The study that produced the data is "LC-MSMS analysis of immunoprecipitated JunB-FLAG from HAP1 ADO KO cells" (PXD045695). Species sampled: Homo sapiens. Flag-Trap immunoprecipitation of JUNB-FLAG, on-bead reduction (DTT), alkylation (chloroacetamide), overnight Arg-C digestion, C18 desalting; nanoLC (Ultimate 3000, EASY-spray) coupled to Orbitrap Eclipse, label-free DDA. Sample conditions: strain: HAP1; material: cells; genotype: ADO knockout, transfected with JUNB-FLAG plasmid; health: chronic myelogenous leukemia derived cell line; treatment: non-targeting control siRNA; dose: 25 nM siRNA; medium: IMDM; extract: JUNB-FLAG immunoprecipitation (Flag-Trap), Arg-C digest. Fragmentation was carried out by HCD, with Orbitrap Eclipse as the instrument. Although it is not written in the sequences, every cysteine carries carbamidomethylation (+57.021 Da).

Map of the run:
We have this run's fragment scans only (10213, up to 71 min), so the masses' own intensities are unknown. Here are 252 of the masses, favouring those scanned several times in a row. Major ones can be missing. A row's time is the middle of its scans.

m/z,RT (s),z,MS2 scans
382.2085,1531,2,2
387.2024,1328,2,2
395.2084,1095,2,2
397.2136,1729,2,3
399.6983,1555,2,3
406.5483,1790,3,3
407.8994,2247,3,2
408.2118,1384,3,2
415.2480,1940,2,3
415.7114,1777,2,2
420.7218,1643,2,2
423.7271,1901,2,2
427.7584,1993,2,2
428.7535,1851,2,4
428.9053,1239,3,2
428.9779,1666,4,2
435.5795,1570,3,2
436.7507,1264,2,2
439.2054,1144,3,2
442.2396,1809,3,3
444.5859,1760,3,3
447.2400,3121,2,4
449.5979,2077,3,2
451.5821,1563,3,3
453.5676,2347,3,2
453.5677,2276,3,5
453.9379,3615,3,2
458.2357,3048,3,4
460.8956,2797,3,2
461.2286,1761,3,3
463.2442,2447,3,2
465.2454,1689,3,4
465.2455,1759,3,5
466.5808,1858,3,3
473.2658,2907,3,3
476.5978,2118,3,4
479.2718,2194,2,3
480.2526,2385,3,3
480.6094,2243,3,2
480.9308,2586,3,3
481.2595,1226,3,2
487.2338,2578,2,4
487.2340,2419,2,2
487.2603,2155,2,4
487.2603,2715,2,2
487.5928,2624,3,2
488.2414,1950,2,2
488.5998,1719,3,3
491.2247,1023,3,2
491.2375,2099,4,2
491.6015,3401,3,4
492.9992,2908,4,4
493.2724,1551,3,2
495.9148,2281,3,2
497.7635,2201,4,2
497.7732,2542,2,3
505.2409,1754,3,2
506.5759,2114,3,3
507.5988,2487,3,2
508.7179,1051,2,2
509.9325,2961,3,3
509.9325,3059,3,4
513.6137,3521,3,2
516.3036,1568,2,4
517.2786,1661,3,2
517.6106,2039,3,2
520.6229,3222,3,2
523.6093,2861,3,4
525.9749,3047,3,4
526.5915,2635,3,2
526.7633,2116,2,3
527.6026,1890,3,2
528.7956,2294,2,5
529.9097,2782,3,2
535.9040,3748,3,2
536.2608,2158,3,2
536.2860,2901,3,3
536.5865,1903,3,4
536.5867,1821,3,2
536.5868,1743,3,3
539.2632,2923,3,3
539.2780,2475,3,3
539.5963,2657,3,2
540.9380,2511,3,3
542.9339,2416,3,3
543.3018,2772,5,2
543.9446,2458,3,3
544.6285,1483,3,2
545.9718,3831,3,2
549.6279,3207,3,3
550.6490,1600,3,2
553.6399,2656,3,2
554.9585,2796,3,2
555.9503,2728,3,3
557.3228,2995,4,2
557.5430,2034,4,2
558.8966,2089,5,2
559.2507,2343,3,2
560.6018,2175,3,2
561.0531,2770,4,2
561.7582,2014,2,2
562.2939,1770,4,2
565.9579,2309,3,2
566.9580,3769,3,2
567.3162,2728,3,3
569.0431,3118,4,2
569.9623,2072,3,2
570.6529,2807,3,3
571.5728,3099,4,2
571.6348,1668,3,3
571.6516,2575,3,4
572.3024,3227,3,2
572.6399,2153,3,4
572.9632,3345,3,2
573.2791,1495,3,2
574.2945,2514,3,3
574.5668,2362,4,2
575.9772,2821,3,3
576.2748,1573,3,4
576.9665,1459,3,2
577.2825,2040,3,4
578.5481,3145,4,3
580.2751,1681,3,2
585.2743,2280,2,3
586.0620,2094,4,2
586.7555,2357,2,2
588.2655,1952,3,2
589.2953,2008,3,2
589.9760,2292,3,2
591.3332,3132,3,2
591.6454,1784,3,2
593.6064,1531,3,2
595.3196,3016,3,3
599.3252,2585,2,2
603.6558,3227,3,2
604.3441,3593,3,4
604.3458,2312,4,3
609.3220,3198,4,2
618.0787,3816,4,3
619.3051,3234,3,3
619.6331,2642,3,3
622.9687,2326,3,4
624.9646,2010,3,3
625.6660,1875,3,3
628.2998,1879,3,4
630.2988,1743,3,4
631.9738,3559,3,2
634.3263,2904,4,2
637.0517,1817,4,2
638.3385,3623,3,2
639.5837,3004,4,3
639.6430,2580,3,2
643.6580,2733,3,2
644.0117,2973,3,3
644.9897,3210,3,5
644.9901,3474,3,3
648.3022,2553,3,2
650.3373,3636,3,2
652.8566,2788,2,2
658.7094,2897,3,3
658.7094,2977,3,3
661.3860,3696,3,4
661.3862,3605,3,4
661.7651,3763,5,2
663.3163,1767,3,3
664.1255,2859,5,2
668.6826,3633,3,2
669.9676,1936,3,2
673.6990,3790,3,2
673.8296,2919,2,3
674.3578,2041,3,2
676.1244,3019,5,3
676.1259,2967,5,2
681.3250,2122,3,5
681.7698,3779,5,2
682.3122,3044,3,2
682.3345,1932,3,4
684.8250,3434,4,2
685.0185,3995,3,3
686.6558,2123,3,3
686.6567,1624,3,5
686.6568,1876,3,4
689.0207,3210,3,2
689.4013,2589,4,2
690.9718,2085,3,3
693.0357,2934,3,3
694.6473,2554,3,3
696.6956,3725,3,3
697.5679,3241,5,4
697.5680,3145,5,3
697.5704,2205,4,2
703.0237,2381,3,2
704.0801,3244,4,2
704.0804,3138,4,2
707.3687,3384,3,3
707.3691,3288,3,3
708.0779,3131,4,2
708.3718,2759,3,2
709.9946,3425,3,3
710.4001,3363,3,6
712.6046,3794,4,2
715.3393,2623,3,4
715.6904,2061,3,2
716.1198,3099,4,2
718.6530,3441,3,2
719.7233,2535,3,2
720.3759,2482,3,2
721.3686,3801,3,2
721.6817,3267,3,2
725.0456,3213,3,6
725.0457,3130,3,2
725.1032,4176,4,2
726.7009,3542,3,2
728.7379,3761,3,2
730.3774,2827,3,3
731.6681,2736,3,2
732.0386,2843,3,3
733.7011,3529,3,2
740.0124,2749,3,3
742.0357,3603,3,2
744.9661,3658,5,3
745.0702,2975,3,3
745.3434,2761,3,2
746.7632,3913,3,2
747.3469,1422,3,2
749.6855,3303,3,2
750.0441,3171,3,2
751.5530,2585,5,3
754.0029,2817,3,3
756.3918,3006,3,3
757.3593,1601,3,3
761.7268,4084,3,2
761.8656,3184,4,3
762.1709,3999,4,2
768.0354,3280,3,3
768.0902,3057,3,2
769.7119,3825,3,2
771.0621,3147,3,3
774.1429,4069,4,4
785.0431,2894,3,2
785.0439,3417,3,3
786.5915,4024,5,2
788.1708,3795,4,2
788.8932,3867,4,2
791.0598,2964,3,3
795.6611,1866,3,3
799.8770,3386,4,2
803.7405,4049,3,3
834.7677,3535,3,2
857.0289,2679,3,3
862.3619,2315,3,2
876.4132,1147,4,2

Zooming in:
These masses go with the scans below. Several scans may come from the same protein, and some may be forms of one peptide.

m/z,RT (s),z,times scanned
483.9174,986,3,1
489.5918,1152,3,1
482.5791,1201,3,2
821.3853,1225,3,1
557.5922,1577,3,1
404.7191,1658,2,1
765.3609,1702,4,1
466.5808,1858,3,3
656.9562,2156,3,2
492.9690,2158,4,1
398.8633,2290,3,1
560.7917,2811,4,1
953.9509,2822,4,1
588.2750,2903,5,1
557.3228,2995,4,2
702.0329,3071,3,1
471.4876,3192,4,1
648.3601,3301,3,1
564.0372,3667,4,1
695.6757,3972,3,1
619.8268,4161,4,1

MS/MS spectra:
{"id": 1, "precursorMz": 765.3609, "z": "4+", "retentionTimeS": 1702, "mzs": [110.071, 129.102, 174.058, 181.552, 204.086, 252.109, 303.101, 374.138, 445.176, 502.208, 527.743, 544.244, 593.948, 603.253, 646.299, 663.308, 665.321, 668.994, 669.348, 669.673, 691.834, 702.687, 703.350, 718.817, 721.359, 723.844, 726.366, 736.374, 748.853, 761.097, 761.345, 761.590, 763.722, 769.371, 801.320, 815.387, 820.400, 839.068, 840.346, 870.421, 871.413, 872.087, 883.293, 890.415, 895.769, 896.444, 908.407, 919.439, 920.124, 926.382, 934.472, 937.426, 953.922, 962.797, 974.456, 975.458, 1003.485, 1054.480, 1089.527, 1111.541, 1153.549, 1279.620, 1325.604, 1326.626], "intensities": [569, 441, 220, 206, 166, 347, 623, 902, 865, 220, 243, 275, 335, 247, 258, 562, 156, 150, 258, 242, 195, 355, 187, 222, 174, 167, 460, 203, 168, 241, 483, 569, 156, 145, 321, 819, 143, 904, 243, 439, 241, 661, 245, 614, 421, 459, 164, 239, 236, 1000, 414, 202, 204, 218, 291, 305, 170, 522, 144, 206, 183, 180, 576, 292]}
Peaks accounted for:
imm. H: 110.071
b1: 174.058
internal HN: 252.109
b2: 303.101
b3: 374.138
b4: 445.176
b5: 544.244
y17+++: 593.948
y12++: 663.308
y13-NH3++: 718.817
p-NH3++++: 761.097
p-NH3++++ M+1: 761.345
p-NH3++++ M+2: 761.590
y24+++: 815.387
y25+++: 839.068
y26+++: 872.087
y17++: 890.415
y27+++: 895.769
y28+++: 919.439
y19++: 974.456
b13: 1279.620
y12: 1325.604
First choice: (+42.01)-MEAAVAPGRDAPAPAASQPSGCGKHNSPER - 0.90
Protein: Selenocysteine lyase (SCLY, Q96I15)

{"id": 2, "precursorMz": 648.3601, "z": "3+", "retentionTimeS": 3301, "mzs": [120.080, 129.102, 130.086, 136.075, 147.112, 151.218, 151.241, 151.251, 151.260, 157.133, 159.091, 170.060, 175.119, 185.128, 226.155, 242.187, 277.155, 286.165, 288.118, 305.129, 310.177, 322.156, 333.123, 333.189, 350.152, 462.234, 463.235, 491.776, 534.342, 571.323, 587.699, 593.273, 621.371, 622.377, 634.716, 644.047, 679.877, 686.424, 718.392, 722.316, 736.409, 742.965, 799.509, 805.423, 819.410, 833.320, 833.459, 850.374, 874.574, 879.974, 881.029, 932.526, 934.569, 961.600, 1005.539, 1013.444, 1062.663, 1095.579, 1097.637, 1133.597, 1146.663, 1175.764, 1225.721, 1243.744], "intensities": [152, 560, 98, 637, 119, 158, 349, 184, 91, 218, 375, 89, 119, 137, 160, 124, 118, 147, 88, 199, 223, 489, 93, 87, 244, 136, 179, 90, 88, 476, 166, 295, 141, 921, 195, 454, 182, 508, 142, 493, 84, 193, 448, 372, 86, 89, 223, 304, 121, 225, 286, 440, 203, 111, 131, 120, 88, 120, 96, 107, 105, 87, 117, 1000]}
Peaks accounted for:
imm. F: 120.080
a2: 157.133
y1: 175.119
b2: 185.128
y5-H2O++: 277.155
y5++: 286.165
y5: 571.323
y12++: 679.877
y6: 718.392
y13++: 736.409
y7: 805.423
y16++: 879.974
y9: 1005.539
y10: 1133.597
First choice: ALTADLPKQSISFPEGLR - 0.99
Protein: FERM, ARHGEF and pleckstrin domain-containing protein 2 (FARP2, O94887)

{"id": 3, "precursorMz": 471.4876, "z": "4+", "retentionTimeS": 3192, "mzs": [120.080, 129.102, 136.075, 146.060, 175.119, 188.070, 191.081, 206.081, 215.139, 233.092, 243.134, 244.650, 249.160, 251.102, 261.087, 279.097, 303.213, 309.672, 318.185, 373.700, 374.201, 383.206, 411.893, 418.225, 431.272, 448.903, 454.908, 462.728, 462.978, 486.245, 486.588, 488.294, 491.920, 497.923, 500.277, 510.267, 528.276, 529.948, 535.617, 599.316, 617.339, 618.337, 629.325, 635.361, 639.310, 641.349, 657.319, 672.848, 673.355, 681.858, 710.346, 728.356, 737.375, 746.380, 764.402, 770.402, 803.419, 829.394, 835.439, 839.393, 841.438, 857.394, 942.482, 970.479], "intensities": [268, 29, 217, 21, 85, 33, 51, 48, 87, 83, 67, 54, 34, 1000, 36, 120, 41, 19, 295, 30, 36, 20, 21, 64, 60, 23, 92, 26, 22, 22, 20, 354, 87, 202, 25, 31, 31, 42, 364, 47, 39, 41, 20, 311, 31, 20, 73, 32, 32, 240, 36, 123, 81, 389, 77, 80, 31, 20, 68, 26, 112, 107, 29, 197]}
Peaks accounted for:
imm. F: 120.080
imm. Y: 136.075
y1: 175.119
internal LE-CO: 215.139
internal LE: 243.134
y4++: 244.650
a2: 251.102
b2-H2O: 261.087
b2: 279.097
y2: 303.213
y5-NH3++: 309.672
y5++: 318.185
y6-H2O++: 373.700
y10+++: 411.893
y7++: 418.225
y3: 431.272
y11+++: 454.908
y4: 488.294
y12+++: 497.923
internal LEER: 528.276
y13+++: 535.617
y10++: 617.339
y5-NH3: 618.337
y5: 635.361
y11-H2O++: 672.848
y11-H2O++ M+1: 673.355
y11++: 681.858
y12-H2O++: 737.375
y12++: 746.380
y6: 764.402
y7: 835.439
First choice: DYLEERLEAEFGQKR - 0.99
Protein: Selenocysteine lyase (SCLY, Q96I15)

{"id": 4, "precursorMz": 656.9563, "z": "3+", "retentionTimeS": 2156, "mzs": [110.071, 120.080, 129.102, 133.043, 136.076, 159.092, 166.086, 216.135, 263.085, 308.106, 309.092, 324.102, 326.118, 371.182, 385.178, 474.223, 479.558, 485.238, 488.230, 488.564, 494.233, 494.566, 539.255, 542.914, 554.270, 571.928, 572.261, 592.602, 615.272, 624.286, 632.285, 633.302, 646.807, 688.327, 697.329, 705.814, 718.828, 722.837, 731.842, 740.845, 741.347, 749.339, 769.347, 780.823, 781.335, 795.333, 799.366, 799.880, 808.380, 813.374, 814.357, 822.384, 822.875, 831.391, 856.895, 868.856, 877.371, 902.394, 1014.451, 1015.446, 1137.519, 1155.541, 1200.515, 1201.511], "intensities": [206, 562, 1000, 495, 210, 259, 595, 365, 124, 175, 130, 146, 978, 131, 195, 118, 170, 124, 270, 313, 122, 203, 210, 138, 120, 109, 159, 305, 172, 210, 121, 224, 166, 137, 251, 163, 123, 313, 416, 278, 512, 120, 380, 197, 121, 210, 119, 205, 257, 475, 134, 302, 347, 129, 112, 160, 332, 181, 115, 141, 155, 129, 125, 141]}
Peaks accounted for:
imm. H: 110.071
imm. F: 120.080
imm. C(cam): 133.043
imm. Y: 136.076
imm. W: 159.092
y1: 166.086
b2: 216.135
y2-H2O: 308.106
internal YC: 324.102
y2: 326.118
b7++: 385.178
b4: 474.223
b6-NH3: 615.272
b6: 632.285
b11++: 646.807
b12-H2O++: 688.327
b12++: 697.329
b13-H2O++: 731.842
b13++: 740.845
b7: 769.347
b14-H2O++: 813.374
b14++: 822.384
y14++: 877.371
b15++: 902.394
y8: 1014.451
y8 M+1: 1015.446
b10-H2O: 1137.519
b10: 1155.541
y9: 1200.515
y9 M+1: 1201.511
First choice: SKEESAHWVTHTSYCF - 0.99
Protein: Replication termination factor 2 (RTF2, Q9BY42)

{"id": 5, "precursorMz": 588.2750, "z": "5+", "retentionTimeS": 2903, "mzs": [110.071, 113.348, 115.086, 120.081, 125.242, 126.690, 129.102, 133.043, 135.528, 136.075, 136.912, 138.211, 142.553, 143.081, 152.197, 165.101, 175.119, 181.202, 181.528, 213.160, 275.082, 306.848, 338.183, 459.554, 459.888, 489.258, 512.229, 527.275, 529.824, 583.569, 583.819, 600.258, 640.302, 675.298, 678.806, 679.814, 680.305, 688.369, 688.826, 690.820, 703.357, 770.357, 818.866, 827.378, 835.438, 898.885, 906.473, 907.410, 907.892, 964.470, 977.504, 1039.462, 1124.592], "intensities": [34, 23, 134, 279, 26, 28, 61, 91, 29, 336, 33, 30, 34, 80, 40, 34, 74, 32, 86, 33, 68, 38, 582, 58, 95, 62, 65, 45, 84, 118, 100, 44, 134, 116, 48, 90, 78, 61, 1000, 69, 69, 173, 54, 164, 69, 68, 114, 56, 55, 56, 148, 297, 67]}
Peaks accounted for:
imm. H: 110.071
a2: 115.086
imm. F: 120.081
imm. C(cam): 133.043
imm. Y: 136.075
b2: 143.081
y1: 175.119
internal CN: 275.082
y2: 338.183
y11+++: 459.554
y11+++ M+1: 459.888
b10++: 489.258
y10++: 640.302
y11-H2O++: 679.814
y11-NH3++: 680.305
y11++: 688.826
b13-H2O++: 690.820
y5: 703.357
y12++: 770.357
y13-NH3++: 818.866
y13++: 827.378
y14-NH3++: 898.885
b10: 977.504
b11: 1124.592
First choice: AAGSPHLTLEFCNYPSSMRDHIDYR - 0.90
Protein: Target of EGR1 protein 1 (TOE1, Q96GM8)

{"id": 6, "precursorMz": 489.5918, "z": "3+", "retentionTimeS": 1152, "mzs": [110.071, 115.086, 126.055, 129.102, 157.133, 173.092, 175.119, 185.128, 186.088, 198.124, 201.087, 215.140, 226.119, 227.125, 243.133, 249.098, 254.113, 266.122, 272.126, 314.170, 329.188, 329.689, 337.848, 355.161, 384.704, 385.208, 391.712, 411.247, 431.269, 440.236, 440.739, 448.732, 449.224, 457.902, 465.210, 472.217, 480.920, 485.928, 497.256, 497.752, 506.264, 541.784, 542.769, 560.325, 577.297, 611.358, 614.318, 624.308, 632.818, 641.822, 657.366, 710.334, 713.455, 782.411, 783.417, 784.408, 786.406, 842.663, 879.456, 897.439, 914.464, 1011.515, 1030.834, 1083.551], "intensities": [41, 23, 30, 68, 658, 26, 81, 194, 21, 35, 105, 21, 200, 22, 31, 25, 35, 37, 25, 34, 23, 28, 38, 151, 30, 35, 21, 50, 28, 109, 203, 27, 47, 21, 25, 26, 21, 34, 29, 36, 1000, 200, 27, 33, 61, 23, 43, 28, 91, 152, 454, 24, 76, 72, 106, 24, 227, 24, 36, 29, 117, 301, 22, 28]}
Peaks accounted for:
a2: 157.133
internal EA-CO: 173.092
y1: 175.119
b2: 185.128
internal PQ-CO: 198.124
internal EA: 201.087
internal IE-CO: 215.140
internal PQ: 226.119
internal IE: 243.133
internal EAA-H2O: 254.113
internal EAA: 272.126
b3: 314.170
y5++: 329.188
internal PQE: 355.161
y6-H2O++: 384.704
b4: 385.208
y3: 431.269
y7-H2O++: 448.732
y7-NH3++: 449.224
y8-H2O++: 497.256
y8-NH3++: 497.752
y8++: 506.264
y9++: 541.784
y4: 560.325
y10++: 577.297
y11-H2O++: 632.818
y11++: 641.822
y5: 657.366
y6: 786.406
y7-NH3: 897.439
y7: 914.464
y8: 1011.515
First choice: AIEAAPQEPEQKR - 0.99
Protein: FLYWCH family member 2 (FLYWCH2, Q96CP2)

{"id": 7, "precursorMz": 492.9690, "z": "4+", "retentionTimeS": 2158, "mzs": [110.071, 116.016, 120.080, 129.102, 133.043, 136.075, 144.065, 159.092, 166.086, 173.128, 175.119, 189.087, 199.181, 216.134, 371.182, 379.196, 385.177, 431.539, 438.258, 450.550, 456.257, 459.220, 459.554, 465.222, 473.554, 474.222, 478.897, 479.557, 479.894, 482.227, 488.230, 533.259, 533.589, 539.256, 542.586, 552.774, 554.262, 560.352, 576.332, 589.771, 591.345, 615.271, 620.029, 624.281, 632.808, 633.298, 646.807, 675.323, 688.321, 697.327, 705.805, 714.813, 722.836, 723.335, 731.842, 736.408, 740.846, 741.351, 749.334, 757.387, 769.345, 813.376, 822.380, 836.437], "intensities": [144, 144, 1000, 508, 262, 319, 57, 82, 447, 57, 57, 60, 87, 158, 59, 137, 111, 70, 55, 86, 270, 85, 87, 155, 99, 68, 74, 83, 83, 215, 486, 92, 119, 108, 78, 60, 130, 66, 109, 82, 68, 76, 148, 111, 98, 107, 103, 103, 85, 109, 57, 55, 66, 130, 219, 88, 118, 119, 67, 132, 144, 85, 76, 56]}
Same neutral mass as scan 4, in a different charge state and at about the same time. Recurring here: scan 4's b4, b7, b7++, b11++, b12++, b13++, b14++ and y1.
Peaks accounted for:
imm. H: 110.071
imm. F: 120.080
imm. C(cam): 133.043
imm. Y: 136.075
imm. W: 159.092
y1: 166.086
internal TS: 189.087
b2: 216.134
b7++: 385.177
b11+++: 431.539
b12+++: 465.222
b4: 474.222
b11++: 646.807
b12-H2O++: 688.321
b12++: 697.327
b13-H2O++: 731.842
b13++: 740.846
a7: 741.351
b7: 769.345
b14-H2O++: 813.376
b14++: 822.380
First choice: SKEESAHWVTHTSYCF - 0.99
Protein: Replication termination factor 2 (RTF2, Q9BY42)

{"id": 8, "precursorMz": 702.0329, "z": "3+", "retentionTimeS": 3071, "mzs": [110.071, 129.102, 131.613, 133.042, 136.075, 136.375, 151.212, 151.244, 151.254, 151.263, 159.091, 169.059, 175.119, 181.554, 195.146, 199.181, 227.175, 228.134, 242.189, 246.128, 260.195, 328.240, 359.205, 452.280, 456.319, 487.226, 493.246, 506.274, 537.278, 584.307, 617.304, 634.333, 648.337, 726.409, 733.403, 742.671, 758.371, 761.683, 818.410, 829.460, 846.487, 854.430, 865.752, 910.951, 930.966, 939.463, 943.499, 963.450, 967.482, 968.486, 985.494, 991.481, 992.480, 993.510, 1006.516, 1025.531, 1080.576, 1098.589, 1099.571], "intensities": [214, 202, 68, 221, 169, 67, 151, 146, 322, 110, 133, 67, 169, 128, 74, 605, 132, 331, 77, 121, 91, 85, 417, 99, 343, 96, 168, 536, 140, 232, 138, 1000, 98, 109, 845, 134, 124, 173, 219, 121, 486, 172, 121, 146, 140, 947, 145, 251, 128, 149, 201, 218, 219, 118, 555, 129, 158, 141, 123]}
Peaks accounted for:
imm. C(cam): 133.042
y1: 175.119
b2: 228.134
internal LK: 242.189
y3: 359.205
b4-NH3: 452.280
b9++: 493.246
y4: 506.274
y5-NH3: 617.304
y5: 634.333
b6: 726.409
y6: 733.403
y7-NH3: 829.460
y7: 846.487
b9-H2O: 967.482
b9-NH3: 968.486
b9: 985.494
y8: 1006.516
b10-H2O: 1080.576
b10: 1098.589
First choice: VQLKQEDGSLCLVQFPSR - 0.99
Protein: Signal recognition particle 19 kDa protein (SRP19, P09132)

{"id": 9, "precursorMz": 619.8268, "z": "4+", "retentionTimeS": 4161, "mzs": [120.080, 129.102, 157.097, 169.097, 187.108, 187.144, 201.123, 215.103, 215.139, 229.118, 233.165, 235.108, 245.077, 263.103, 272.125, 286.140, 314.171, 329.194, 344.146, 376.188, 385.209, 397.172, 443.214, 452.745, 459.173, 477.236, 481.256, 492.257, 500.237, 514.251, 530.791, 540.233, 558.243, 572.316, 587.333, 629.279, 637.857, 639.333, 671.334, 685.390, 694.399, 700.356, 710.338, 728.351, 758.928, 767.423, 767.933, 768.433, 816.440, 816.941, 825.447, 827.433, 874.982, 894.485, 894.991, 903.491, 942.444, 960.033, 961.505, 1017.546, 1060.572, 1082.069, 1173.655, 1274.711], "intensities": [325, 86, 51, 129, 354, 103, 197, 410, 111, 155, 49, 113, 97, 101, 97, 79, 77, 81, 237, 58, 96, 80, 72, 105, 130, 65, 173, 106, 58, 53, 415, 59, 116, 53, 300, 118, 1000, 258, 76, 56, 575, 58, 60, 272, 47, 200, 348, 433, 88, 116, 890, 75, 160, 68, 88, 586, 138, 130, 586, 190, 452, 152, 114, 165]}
Peaks accounted for:
imm. F: 120.080
internal GV-CO: 129.102
internal GV: 157.097
a2: 187.108
internal LT-CO: 187.144
internal VE-CO: 201.123
b2: 215.103
internal LT: 215.139
internal VE: 229.118
internal DF-CO: 235.108
internal ED: 245.077
internal DF: 263.103
internal GVD: 272.125
internal DLG: 286.140
b3: 314.171
y3: 329.194
internal DVE: 344.146
internal DFL: 376.188
internal DLGV: 385.209
b4: 443.214
y7++: 452.745
internal DVED: 459.173
internal DFLT: 477.236
y8++: 481.256
y4: 492.257
y9++: 530.791
b5-H2O: 540.233
b5: 558.243
y10++: 587.333
y11++: 637.857
y5: 639.333
b6: 671.334
y12-H2O++: 685.390
y12++: 694.399
a7: 700.356
b7-H2O: 710.338
b7: 728.351
y13-H2O++: 758.928
y6: 767.423
y13++: 767.933
y13++ M+1: 768.433
y14-H2O++: 816.440
y14-NH3++: 816.941
y14++: 825.447
y15++: 874.982
y16-H2O++: 894.485
y16-H2O++ M+1: 894.991
y16++: 903.491
b9: 942.444
y17++: 960.033
y8: 961.505
y18++: 1017.546
y9: 1060.572
y19++: 1082.069
y10: 1173.655
y11: 1274.711
First choice: VDVEDLGVDFLTIVGHKFYGPR - 0.99
Protein: Selenocysteine lyase (SCLY, Q96I15)

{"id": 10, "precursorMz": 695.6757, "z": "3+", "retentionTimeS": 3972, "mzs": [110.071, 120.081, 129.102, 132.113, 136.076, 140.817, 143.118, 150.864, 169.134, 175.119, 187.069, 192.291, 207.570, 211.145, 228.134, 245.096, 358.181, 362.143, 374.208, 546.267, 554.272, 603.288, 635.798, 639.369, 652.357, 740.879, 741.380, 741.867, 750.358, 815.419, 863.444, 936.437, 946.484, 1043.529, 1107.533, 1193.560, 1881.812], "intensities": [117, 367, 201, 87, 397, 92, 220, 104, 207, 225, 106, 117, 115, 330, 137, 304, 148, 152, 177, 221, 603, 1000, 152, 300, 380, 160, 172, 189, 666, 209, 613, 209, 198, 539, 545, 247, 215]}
Peaks accounted for:
imm. F: 120.081
imm. Y: 136.076
a2: 143.118
y1: 175.119
internal PL: 211.145
b3: 228.134
internal PM(+15.99): 245.096
internal PM(+15.99)L: 358.181
internal PLY: 374.208
y5: 546.267
y10++: 554.272
y6: 603.288
y11++: 635.798
y13++: 740.879
y13++ M+1: 741.380
y7: 750.358
b8: 815.419
y8: 863.444
y9-CH4SO: 946.484
y10-CH4SO: 1043.529
y10: 1107.533
First choice: GLGEFTPLYPM(+15.99)LFGGGQER - 0.99
Protein: Selenocysteine lyase (SCLY, Q96I15)

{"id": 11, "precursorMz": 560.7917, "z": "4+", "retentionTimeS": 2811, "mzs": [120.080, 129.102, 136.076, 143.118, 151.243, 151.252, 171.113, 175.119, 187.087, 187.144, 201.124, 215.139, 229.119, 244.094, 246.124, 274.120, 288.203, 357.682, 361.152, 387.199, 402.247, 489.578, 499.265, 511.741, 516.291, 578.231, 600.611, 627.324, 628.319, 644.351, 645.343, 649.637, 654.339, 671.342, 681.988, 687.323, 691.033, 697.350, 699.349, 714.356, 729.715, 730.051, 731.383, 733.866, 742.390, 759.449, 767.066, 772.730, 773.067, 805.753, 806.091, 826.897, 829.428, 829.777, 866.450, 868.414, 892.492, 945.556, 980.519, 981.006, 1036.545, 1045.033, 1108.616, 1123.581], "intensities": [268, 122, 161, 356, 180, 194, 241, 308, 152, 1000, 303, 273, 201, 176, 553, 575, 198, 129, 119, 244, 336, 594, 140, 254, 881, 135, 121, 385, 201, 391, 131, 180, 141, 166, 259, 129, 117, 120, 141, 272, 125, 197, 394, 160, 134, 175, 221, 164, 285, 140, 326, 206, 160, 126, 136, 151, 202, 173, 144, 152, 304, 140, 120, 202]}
Peaks accounted for:
imm. F: 120.080
imm. Y: 136.076
y1: 175.119
a2: 246.124
b2: 274.120
y2: 288.203
y6-NH3++: 357.682
b3: 361.152
y3: 402.247
y4-NH3: 499.265
y4: 516.291
y5-NH3: 627.324
y5: 644.351
y6-NH3: 714.356
y6: 731.383
b7: 829.428
First choice: SWSPKDKFSYIGLSQNNLR - 0.99
Protein: Ran-binding protein 9 (RANBP9, Q96S59)

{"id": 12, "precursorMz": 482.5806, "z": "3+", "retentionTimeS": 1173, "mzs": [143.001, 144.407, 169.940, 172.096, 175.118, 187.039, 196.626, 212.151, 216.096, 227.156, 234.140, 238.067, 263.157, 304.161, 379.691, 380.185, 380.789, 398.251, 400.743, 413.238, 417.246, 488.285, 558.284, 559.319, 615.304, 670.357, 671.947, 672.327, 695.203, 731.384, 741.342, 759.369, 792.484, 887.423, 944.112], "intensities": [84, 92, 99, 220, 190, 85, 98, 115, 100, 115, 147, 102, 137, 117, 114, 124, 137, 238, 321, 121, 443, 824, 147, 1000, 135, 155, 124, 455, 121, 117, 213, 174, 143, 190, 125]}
Peaks accounted for:
y1: 175.118
internal SQ: 216.096
y2: 304.161
b7++: 380.185
b3: 398.251
y3: 417.246
y4: 488.285
b4: 558.284
y5: 559.319
b5: 615.304
y6-NH3: 670.357
b6: 672.327
b7-H2O: 741.342
b7: 759.369
b8: 887.423
First choice: RQLCGGSQAAIER - 0.99
Protein: Ran-binding protein 9 (RANBP9, Q96S59)

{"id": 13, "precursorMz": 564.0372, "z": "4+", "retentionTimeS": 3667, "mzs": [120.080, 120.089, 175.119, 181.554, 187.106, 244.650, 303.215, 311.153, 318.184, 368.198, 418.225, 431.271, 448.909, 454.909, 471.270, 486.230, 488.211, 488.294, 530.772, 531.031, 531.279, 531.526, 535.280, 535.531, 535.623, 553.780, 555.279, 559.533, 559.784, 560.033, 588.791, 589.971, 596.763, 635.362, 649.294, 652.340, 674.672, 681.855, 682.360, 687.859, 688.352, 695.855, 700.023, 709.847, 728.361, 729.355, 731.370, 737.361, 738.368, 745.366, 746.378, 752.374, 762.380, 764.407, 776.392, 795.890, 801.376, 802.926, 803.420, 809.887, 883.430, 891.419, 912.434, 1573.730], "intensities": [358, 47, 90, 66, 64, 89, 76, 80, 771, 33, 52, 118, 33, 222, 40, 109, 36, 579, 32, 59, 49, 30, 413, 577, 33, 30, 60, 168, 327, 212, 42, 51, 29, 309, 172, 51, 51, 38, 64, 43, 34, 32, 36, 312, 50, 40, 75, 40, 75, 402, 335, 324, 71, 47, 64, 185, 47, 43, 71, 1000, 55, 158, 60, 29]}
Against scan 3, this peptide measures about 370.20 Da heavier. The peaks in common include that scan's y5, y5++, y6, y7++, y11++, y11+++, y12++ and y13+++. Moved by the same mass: that scan's b2 to 649.294 (b5 here).
Peaks accounted for:
imm. F: 120.080
y1: 175.119
a2: 187.106
y4++: 244.650
y2: 303.215
y5++: 318.184
y7++: 418.225
y3: 431.271
y11+++: 454.909
y4-NH3: 471.270
b4: 486.230
y4: 488.294
y9-NH3++: 530.772
y17++++: 535.280
y17++++ M+1: 535.531
y13+++: 535.623
p-H2O++++: 559.533
p-NH3++++: 559.784
p-NH3++++ M+1: 560.033
b9++: 588.791
y14+++: 589.971
y5: 635.362
b5: 649.294
y11++: 681.855
b11++: 709.847
b12++: 745.366
y12++: 746.378
b6: 762.380
y6: 764.407
b13-NH3++: 801.376
y13++: 802.926
y13++ M+1: 803.420
b13++: 809.887
b14++: 883.430
b7: 891.419
First choice: DVRDYLEERLEAEFGQKR - 0.99
Protein: Selenocysteine lyase (SCLY, Q96I15)

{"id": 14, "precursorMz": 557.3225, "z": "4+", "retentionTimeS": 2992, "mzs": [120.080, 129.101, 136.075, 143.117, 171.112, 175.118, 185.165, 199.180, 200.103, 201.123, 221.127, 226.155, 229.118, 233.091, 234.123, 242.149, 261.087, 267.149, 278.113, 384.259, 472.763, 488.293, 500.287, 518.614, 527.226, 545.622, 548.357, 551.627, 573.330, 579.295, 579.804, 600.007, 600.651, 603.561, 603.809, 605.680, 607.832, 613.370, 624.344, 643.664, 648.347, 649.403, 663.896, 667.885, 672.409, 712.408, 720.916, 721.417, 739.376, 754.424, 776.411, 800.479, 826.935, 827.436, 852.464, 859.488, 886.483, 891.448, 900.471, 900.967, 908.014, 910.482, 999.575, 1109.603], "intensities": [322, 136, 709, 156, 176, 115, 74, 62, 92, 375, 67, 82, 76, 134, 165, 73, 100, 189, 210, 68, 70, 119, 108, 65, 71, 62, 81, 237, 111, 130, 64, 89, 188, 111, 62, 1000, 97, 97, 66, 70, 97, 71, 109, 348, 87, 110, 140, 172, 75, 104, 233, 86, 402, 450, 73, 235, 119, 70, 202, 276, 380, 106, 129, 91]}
Peaks accounted for:
a2: 143.117
b2: 171.112
y1: 175.118
internal AAG: 200.103
b3: 242.149
y4: 488.293
y16+++: 573.330
y11++: 579.804
y17+++: 605.680
y12++: 648.347
y6: 672.409
y14++: 754.424
y7: 800.479
y16++: 859.488
y17++: 908.014
First choice: VAAGLPPILVHTDAAQALGKQR - 0.99
Protein: Selenocysteine lyase (SCLY, Q96I15)

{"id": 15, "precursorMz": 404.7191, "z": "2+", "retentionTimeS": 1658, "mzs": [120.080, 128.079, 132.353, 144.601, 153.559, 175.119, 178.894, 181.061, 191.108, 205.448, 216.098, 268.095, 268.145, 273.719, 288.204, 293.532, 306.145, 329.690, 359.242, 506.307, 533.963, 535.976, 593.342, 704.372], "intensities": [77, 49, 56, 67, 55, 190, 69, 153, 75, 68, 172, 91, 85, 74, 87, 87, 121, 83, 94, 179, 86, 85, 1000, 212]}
Peaks accounted for:
imm. F: 120.080
y1: 175.119
b2: 216.098
y2: 288.204
internal SFA: 306.145
y3: 359.242
y4: 506.307
y5: 593.342
y6-NH3: 704.372
First choice: SQSFALR - 0.99
Protein: Caskin-2 (CASKIN2, Q8WXE0)

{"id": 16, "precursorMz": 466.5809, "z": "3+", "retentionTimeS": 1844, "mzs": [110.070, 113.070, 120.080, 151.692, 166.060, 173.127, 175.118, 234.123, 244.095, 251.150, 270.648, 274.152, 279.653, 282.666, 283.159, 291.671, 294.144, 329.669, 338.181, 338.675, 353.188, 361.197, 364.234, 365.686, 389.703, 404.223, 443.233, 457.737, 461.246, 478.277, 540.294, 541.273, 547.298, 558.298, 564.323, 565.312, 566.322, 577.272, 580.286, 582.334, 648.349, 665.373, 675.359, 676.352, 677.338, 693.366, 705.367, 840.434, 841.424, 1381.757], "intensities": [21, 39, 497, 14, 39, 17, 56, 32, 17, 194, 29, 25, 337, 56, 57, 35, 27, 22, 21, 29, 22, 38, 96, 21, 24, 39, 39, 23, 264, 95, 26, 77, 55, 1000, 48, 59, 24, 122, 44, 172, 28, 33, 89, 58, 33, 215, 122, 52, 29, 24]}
Peaks accounted for:
imm. H: 110.070
imm. F: 120.080
y1: 175.118
b2: 251.150
y5-H2O++: 270.648
b5-H2O++: 274.152
y5++: 279.653
b5++: 283.159
b6-H2O++: 338.181
b6-NH3++: 338.675
y6++: 353.188
b3: 364.234
y3: 404.223
y4-H2O: 443.233
y4: 461.246
b4: 478.277
y5-H2O: 540.294
y5-NH3: 541.273
b5-H2O: 547.298
y5: 558.298
b5: 565.312
a6: 665.373
b6-H2O: 675.359
b6: 693.366
y6: 705.367
b7: 840.434
First choice: IHLNSQFPGTQR - 0.99
Protein: Selenocysteine lyase (SCLY, Q96I15)

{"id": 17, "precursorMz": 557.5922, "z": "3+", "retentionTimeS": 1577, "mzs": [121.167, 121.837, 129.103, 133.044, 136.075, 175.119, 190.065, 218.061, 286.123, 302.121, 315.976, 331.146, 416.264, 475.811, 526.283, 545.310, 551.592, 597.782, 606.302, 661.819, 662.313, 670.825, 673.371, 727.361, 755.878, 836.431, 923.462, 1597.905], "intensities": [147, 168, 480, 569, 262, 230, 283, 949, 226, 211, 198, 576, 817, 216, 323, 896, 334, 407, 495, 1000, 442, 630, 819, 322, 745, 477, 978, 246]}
Peaks accounted for:
a1: 133.044
imm. Y: 136.075
y1: 175.119
a2: 190.065
b2: 218.061
b3: 331.146
y4: 416.264
y9++: 526.283
y5: 545.310
p-H2O+++: 551.592
y10-NH3++: 597.782
y10++: 606.302
y11-H2O++: 661.819
y11-NH3++: 662.313
y11++: 670.825
y6: 673.371
y12++: 727.361
y13++: 755.878
y7: 836.431
y8: 923.462
First choice: CGIECKSYQEGLAR - 0.99
Protein: Protein AAR2 homolog (AAR2, Q9Y312)

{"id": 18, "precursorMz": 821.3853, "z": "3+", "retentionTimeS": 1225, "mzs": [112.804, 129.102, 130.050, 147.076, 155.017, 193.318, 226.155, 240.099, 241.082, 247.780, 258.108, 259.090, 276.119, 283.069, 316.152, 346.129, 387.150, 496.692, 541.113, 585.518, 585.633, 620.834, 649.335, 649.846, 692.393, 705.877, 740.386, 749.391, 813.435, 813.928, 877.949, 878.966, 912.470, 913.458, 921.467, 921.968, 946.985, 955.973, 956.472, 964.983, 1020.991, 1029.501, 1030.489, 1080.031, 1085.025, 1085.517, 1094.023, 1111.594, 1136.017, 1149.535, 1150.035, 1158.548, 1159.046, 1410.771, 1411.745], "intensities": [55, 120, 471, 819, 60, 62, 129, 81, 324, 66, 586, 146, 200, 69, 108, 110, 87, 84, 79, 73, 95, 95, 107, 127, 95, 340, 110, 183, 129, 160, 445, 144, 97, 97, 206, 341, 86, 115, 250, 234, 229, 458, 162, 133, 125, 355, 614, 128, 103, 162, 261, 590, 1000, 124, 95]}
Peaks accounted for: nothing assigned
First choice: none found

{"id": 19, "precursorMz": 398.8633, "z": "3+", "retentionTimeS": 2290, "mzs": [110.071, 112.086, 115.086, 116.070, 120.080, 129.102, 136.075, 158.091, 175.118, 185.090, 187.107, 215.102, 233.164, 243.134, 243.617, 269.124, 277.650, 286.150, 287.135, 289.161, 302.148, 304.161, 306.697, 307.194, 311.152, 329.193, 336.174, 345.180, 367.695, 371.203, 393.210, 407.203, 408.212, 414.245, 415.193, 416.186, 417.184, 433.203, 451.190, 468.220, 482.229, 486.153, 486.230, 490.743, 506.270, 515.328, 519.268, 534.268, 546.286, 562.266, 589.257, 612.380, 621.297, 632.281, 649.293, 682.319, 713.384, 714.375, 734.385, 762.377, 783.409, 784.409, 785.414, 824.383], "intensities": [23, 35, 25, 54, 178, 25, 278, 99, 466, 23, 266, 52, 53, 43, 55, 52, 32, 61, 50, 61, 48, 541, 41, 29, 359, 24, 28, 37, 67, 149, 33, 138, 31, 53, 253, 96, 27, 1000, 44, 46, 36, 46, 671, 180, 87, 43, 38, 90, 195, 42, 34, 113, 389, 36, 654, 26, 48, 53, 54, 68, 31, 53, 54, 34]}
Compared with scan 13, the neutral mass is about 1058.55 Da lighter. The peaks in common include that scan's b4, b5, b6 and y1.
Peaks accounted for:
imm. R-NH3: 112.086
imm. Y: 136.075
y1-NH3: 158.091
y1: 175.118
a2: 187.107
b2: 215.102
internal LE: 243.134
b4++: 243.617
y2-H2O: 286.150
y2-NH3: 287.135
y2: 304.161
b3: 371.203
y3-H2O: 415.193
y3: 433.203
b4-H2O: 468.220
y7-NH3++: 482.229
b4: 486.230
y7++: 490.743
internal VRDY: 534.268
y4: 546.286
a5: 621.297
b5: 649.293
a6: 734.385
b6: 762.377
y6: 824.383
First choice: DVRDYLEER - 0.99
Protein: Selenocysteine lyase (SCLY, Q96I15)

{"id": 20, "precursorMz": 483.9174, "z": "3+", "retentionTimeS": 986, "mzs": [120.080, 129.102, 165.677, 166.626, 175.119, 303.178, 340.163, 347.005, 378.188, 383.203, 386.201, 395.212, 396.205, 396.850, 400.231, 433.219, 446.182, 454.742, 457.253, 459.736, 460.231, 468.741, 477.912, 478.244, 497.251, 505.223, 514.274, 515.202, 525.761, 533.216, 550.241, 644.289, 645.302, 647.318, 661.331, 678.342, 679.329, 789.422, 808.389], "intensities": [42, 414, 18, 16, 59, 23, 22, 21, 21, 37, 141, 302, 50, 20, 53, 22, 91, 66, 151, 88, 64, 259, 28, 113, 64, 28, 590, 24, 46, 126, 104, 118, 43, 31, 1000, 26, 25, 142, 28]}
Peaks accounted for:
imm. F: 120.080
y1: 175.119
y3: 303.178
y4-NH3: 383.203
b6-H2O++: 386.201
y4: 400.231
b3: 446.182
y5: 457.253
b7-H2O++: 459.736
b7-NH3++: 460.231
b7++: 468.741
p-H2O+++: 477.912
p-NH3+++: 478.244
b8++: 497.251
a4: 505.223
y6: 514.274
b4-H2O: 515.202
b9++: 525.761
b4: 533.216
b5-NH3: 644.289
y12++: 647.318
First choice: RCESKKFGGPGAR - 0.99
Protein: Small ribosomal subunit protein uS9 (RPS16, P62249)

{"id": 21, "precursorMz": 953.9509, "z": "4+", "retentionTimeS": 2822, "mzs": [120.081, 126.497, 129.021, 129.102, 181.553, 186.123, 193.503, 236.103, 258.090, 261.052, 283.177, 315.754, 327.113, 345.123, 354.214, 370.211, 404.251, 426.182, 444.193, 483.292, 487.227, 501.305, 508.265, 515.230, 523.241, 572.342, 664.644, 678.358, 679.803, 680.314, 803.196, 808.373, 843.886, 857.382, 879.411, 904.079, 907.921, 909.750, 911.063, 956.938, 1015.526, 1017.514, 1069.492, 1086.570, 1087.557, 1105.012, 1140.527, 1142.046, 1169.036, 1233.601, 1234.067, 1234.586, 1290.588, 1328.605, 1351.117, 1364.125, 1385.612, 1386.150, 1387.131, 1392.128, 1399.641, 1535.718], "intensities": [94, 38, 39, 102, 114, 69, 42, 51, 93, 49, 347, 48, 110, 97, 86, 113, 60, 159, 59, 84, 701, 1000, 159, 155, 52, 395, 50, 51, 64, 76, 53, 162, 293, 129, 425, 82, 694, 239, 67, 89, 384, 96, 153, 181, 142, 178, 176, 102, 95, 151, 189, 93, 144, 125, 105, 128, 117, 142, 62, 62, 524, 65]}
Peaks accounted for:
imm. F: 120.081
internal GK: 186.123
internal PC: 258.090
internal PGK: 283.177
internal PCS-H2O: 327.113
internal PCS: 345.123
internal APGK: 354.214
internal PGKS: 370.211
y4: 404.251
internal PCSV: 444.193
y5-H2O: 483.292
b4: 487.227
y5: 501.305
y10++: 508.265
internal PCSVA: 515.230
y6: 572.342
b12++: 679.803
b15++: 808.373
b16++: 843.886
b8: 857.382
b17++: 879.411
b18++: 907.921
b27+++: 909.750
y10: 1015.526
b21++: 1069.492
y11: 1086.570
b22++: 1105.012
b23++: 1140.527
b24++: 1169.036
b26++: 1290.588
b27++: 1364.125
b28++: 1399.641
First choice: SRQDPGTDRTEDSGLAAGPPEAAGENFAPCSVAPGKSL - 0.90
Protein: FLYWCH family member 2 (FLYWCH2, Q96CP2)

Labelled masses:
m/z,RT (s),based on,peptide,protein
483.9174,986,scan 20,RCESKKFGGPGAR,RPS16
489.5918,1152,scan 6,AIEAAPQEPEQKR,FLYWCH2
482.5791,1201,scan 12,RQLCGGSQAAIER,RANBP9
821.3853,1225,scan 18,not assigned,-
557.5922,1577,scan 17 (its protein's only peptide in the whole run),CGIECKSYQEGLAR,AAR2 (rests on one peptide)
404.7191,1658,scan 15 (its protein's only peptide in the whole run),SQSFALR,CASKIN2 (rests on one peptide)
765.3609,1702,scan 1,(+42.01)-MEAAVAPGRDAPAPAASQPSGCGKHNSPER,SCLY
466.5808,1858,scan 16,IHLNSQFPGTQR,SCLY
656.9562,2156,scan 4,SKEESAHWVTHTSYCF,RTF2
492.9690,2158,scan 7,SKEESAHWVTHTSYCF,RTF2
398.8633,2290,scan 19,DVRDYLEER,SCLY
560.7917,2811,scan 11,SWSPKDKFSYIGLSQNNLR,RANBP9
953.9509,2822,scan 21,SRQDPGTDRTEDSGLAAGPPEAAGENFAPCSVAPGKSL,FLYWCH2
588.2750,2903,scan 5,AAGSPHLTLEFCNYPSSMRDHIDYR,TOE1
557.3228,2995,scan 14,VAAGLPPILVHTDAAQALGKQR,SCLY
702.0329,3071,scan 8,VQLKQEDGSLCLVQFPSR,SRP19
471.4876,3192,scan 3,DYLEERLEAEFGQKR,SCLY
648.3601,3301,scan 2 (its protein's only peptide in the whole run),ALTADLPKQSISFPEGLR,FARP2 (rests on one peptide)
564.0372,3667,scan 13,DVRDYLEERLEAEFGQKR,SCLY
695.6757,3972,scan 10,GLGEFTPLYPM(+15.99)LFGGGQER,SCLY
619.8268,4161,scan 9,VDVEDLGVDFLTIVGHKFYGPR,SCLY

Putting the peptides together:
- Scans 1, 3, 9, 10, 13, 14, 16 and 19: 8 peptides of Selenocysteine lyase (SCLY, Q96I15). These scans cover residues 1-30, 221-264, 272-290 and 325-354 of its 445 residues.
- Scans 6 and 21: 2 peptides of FLYWCH family member 2 (FLYWCH2, Q96CP2). These scans cover residues 90-140 of its 140 residues.
- Scans 11 and 12: 2 peptides of Ran-binding protein 9 (RANBP9, Q96S59). These scans cover residues 168-186 and 607-619 of its 729 residues.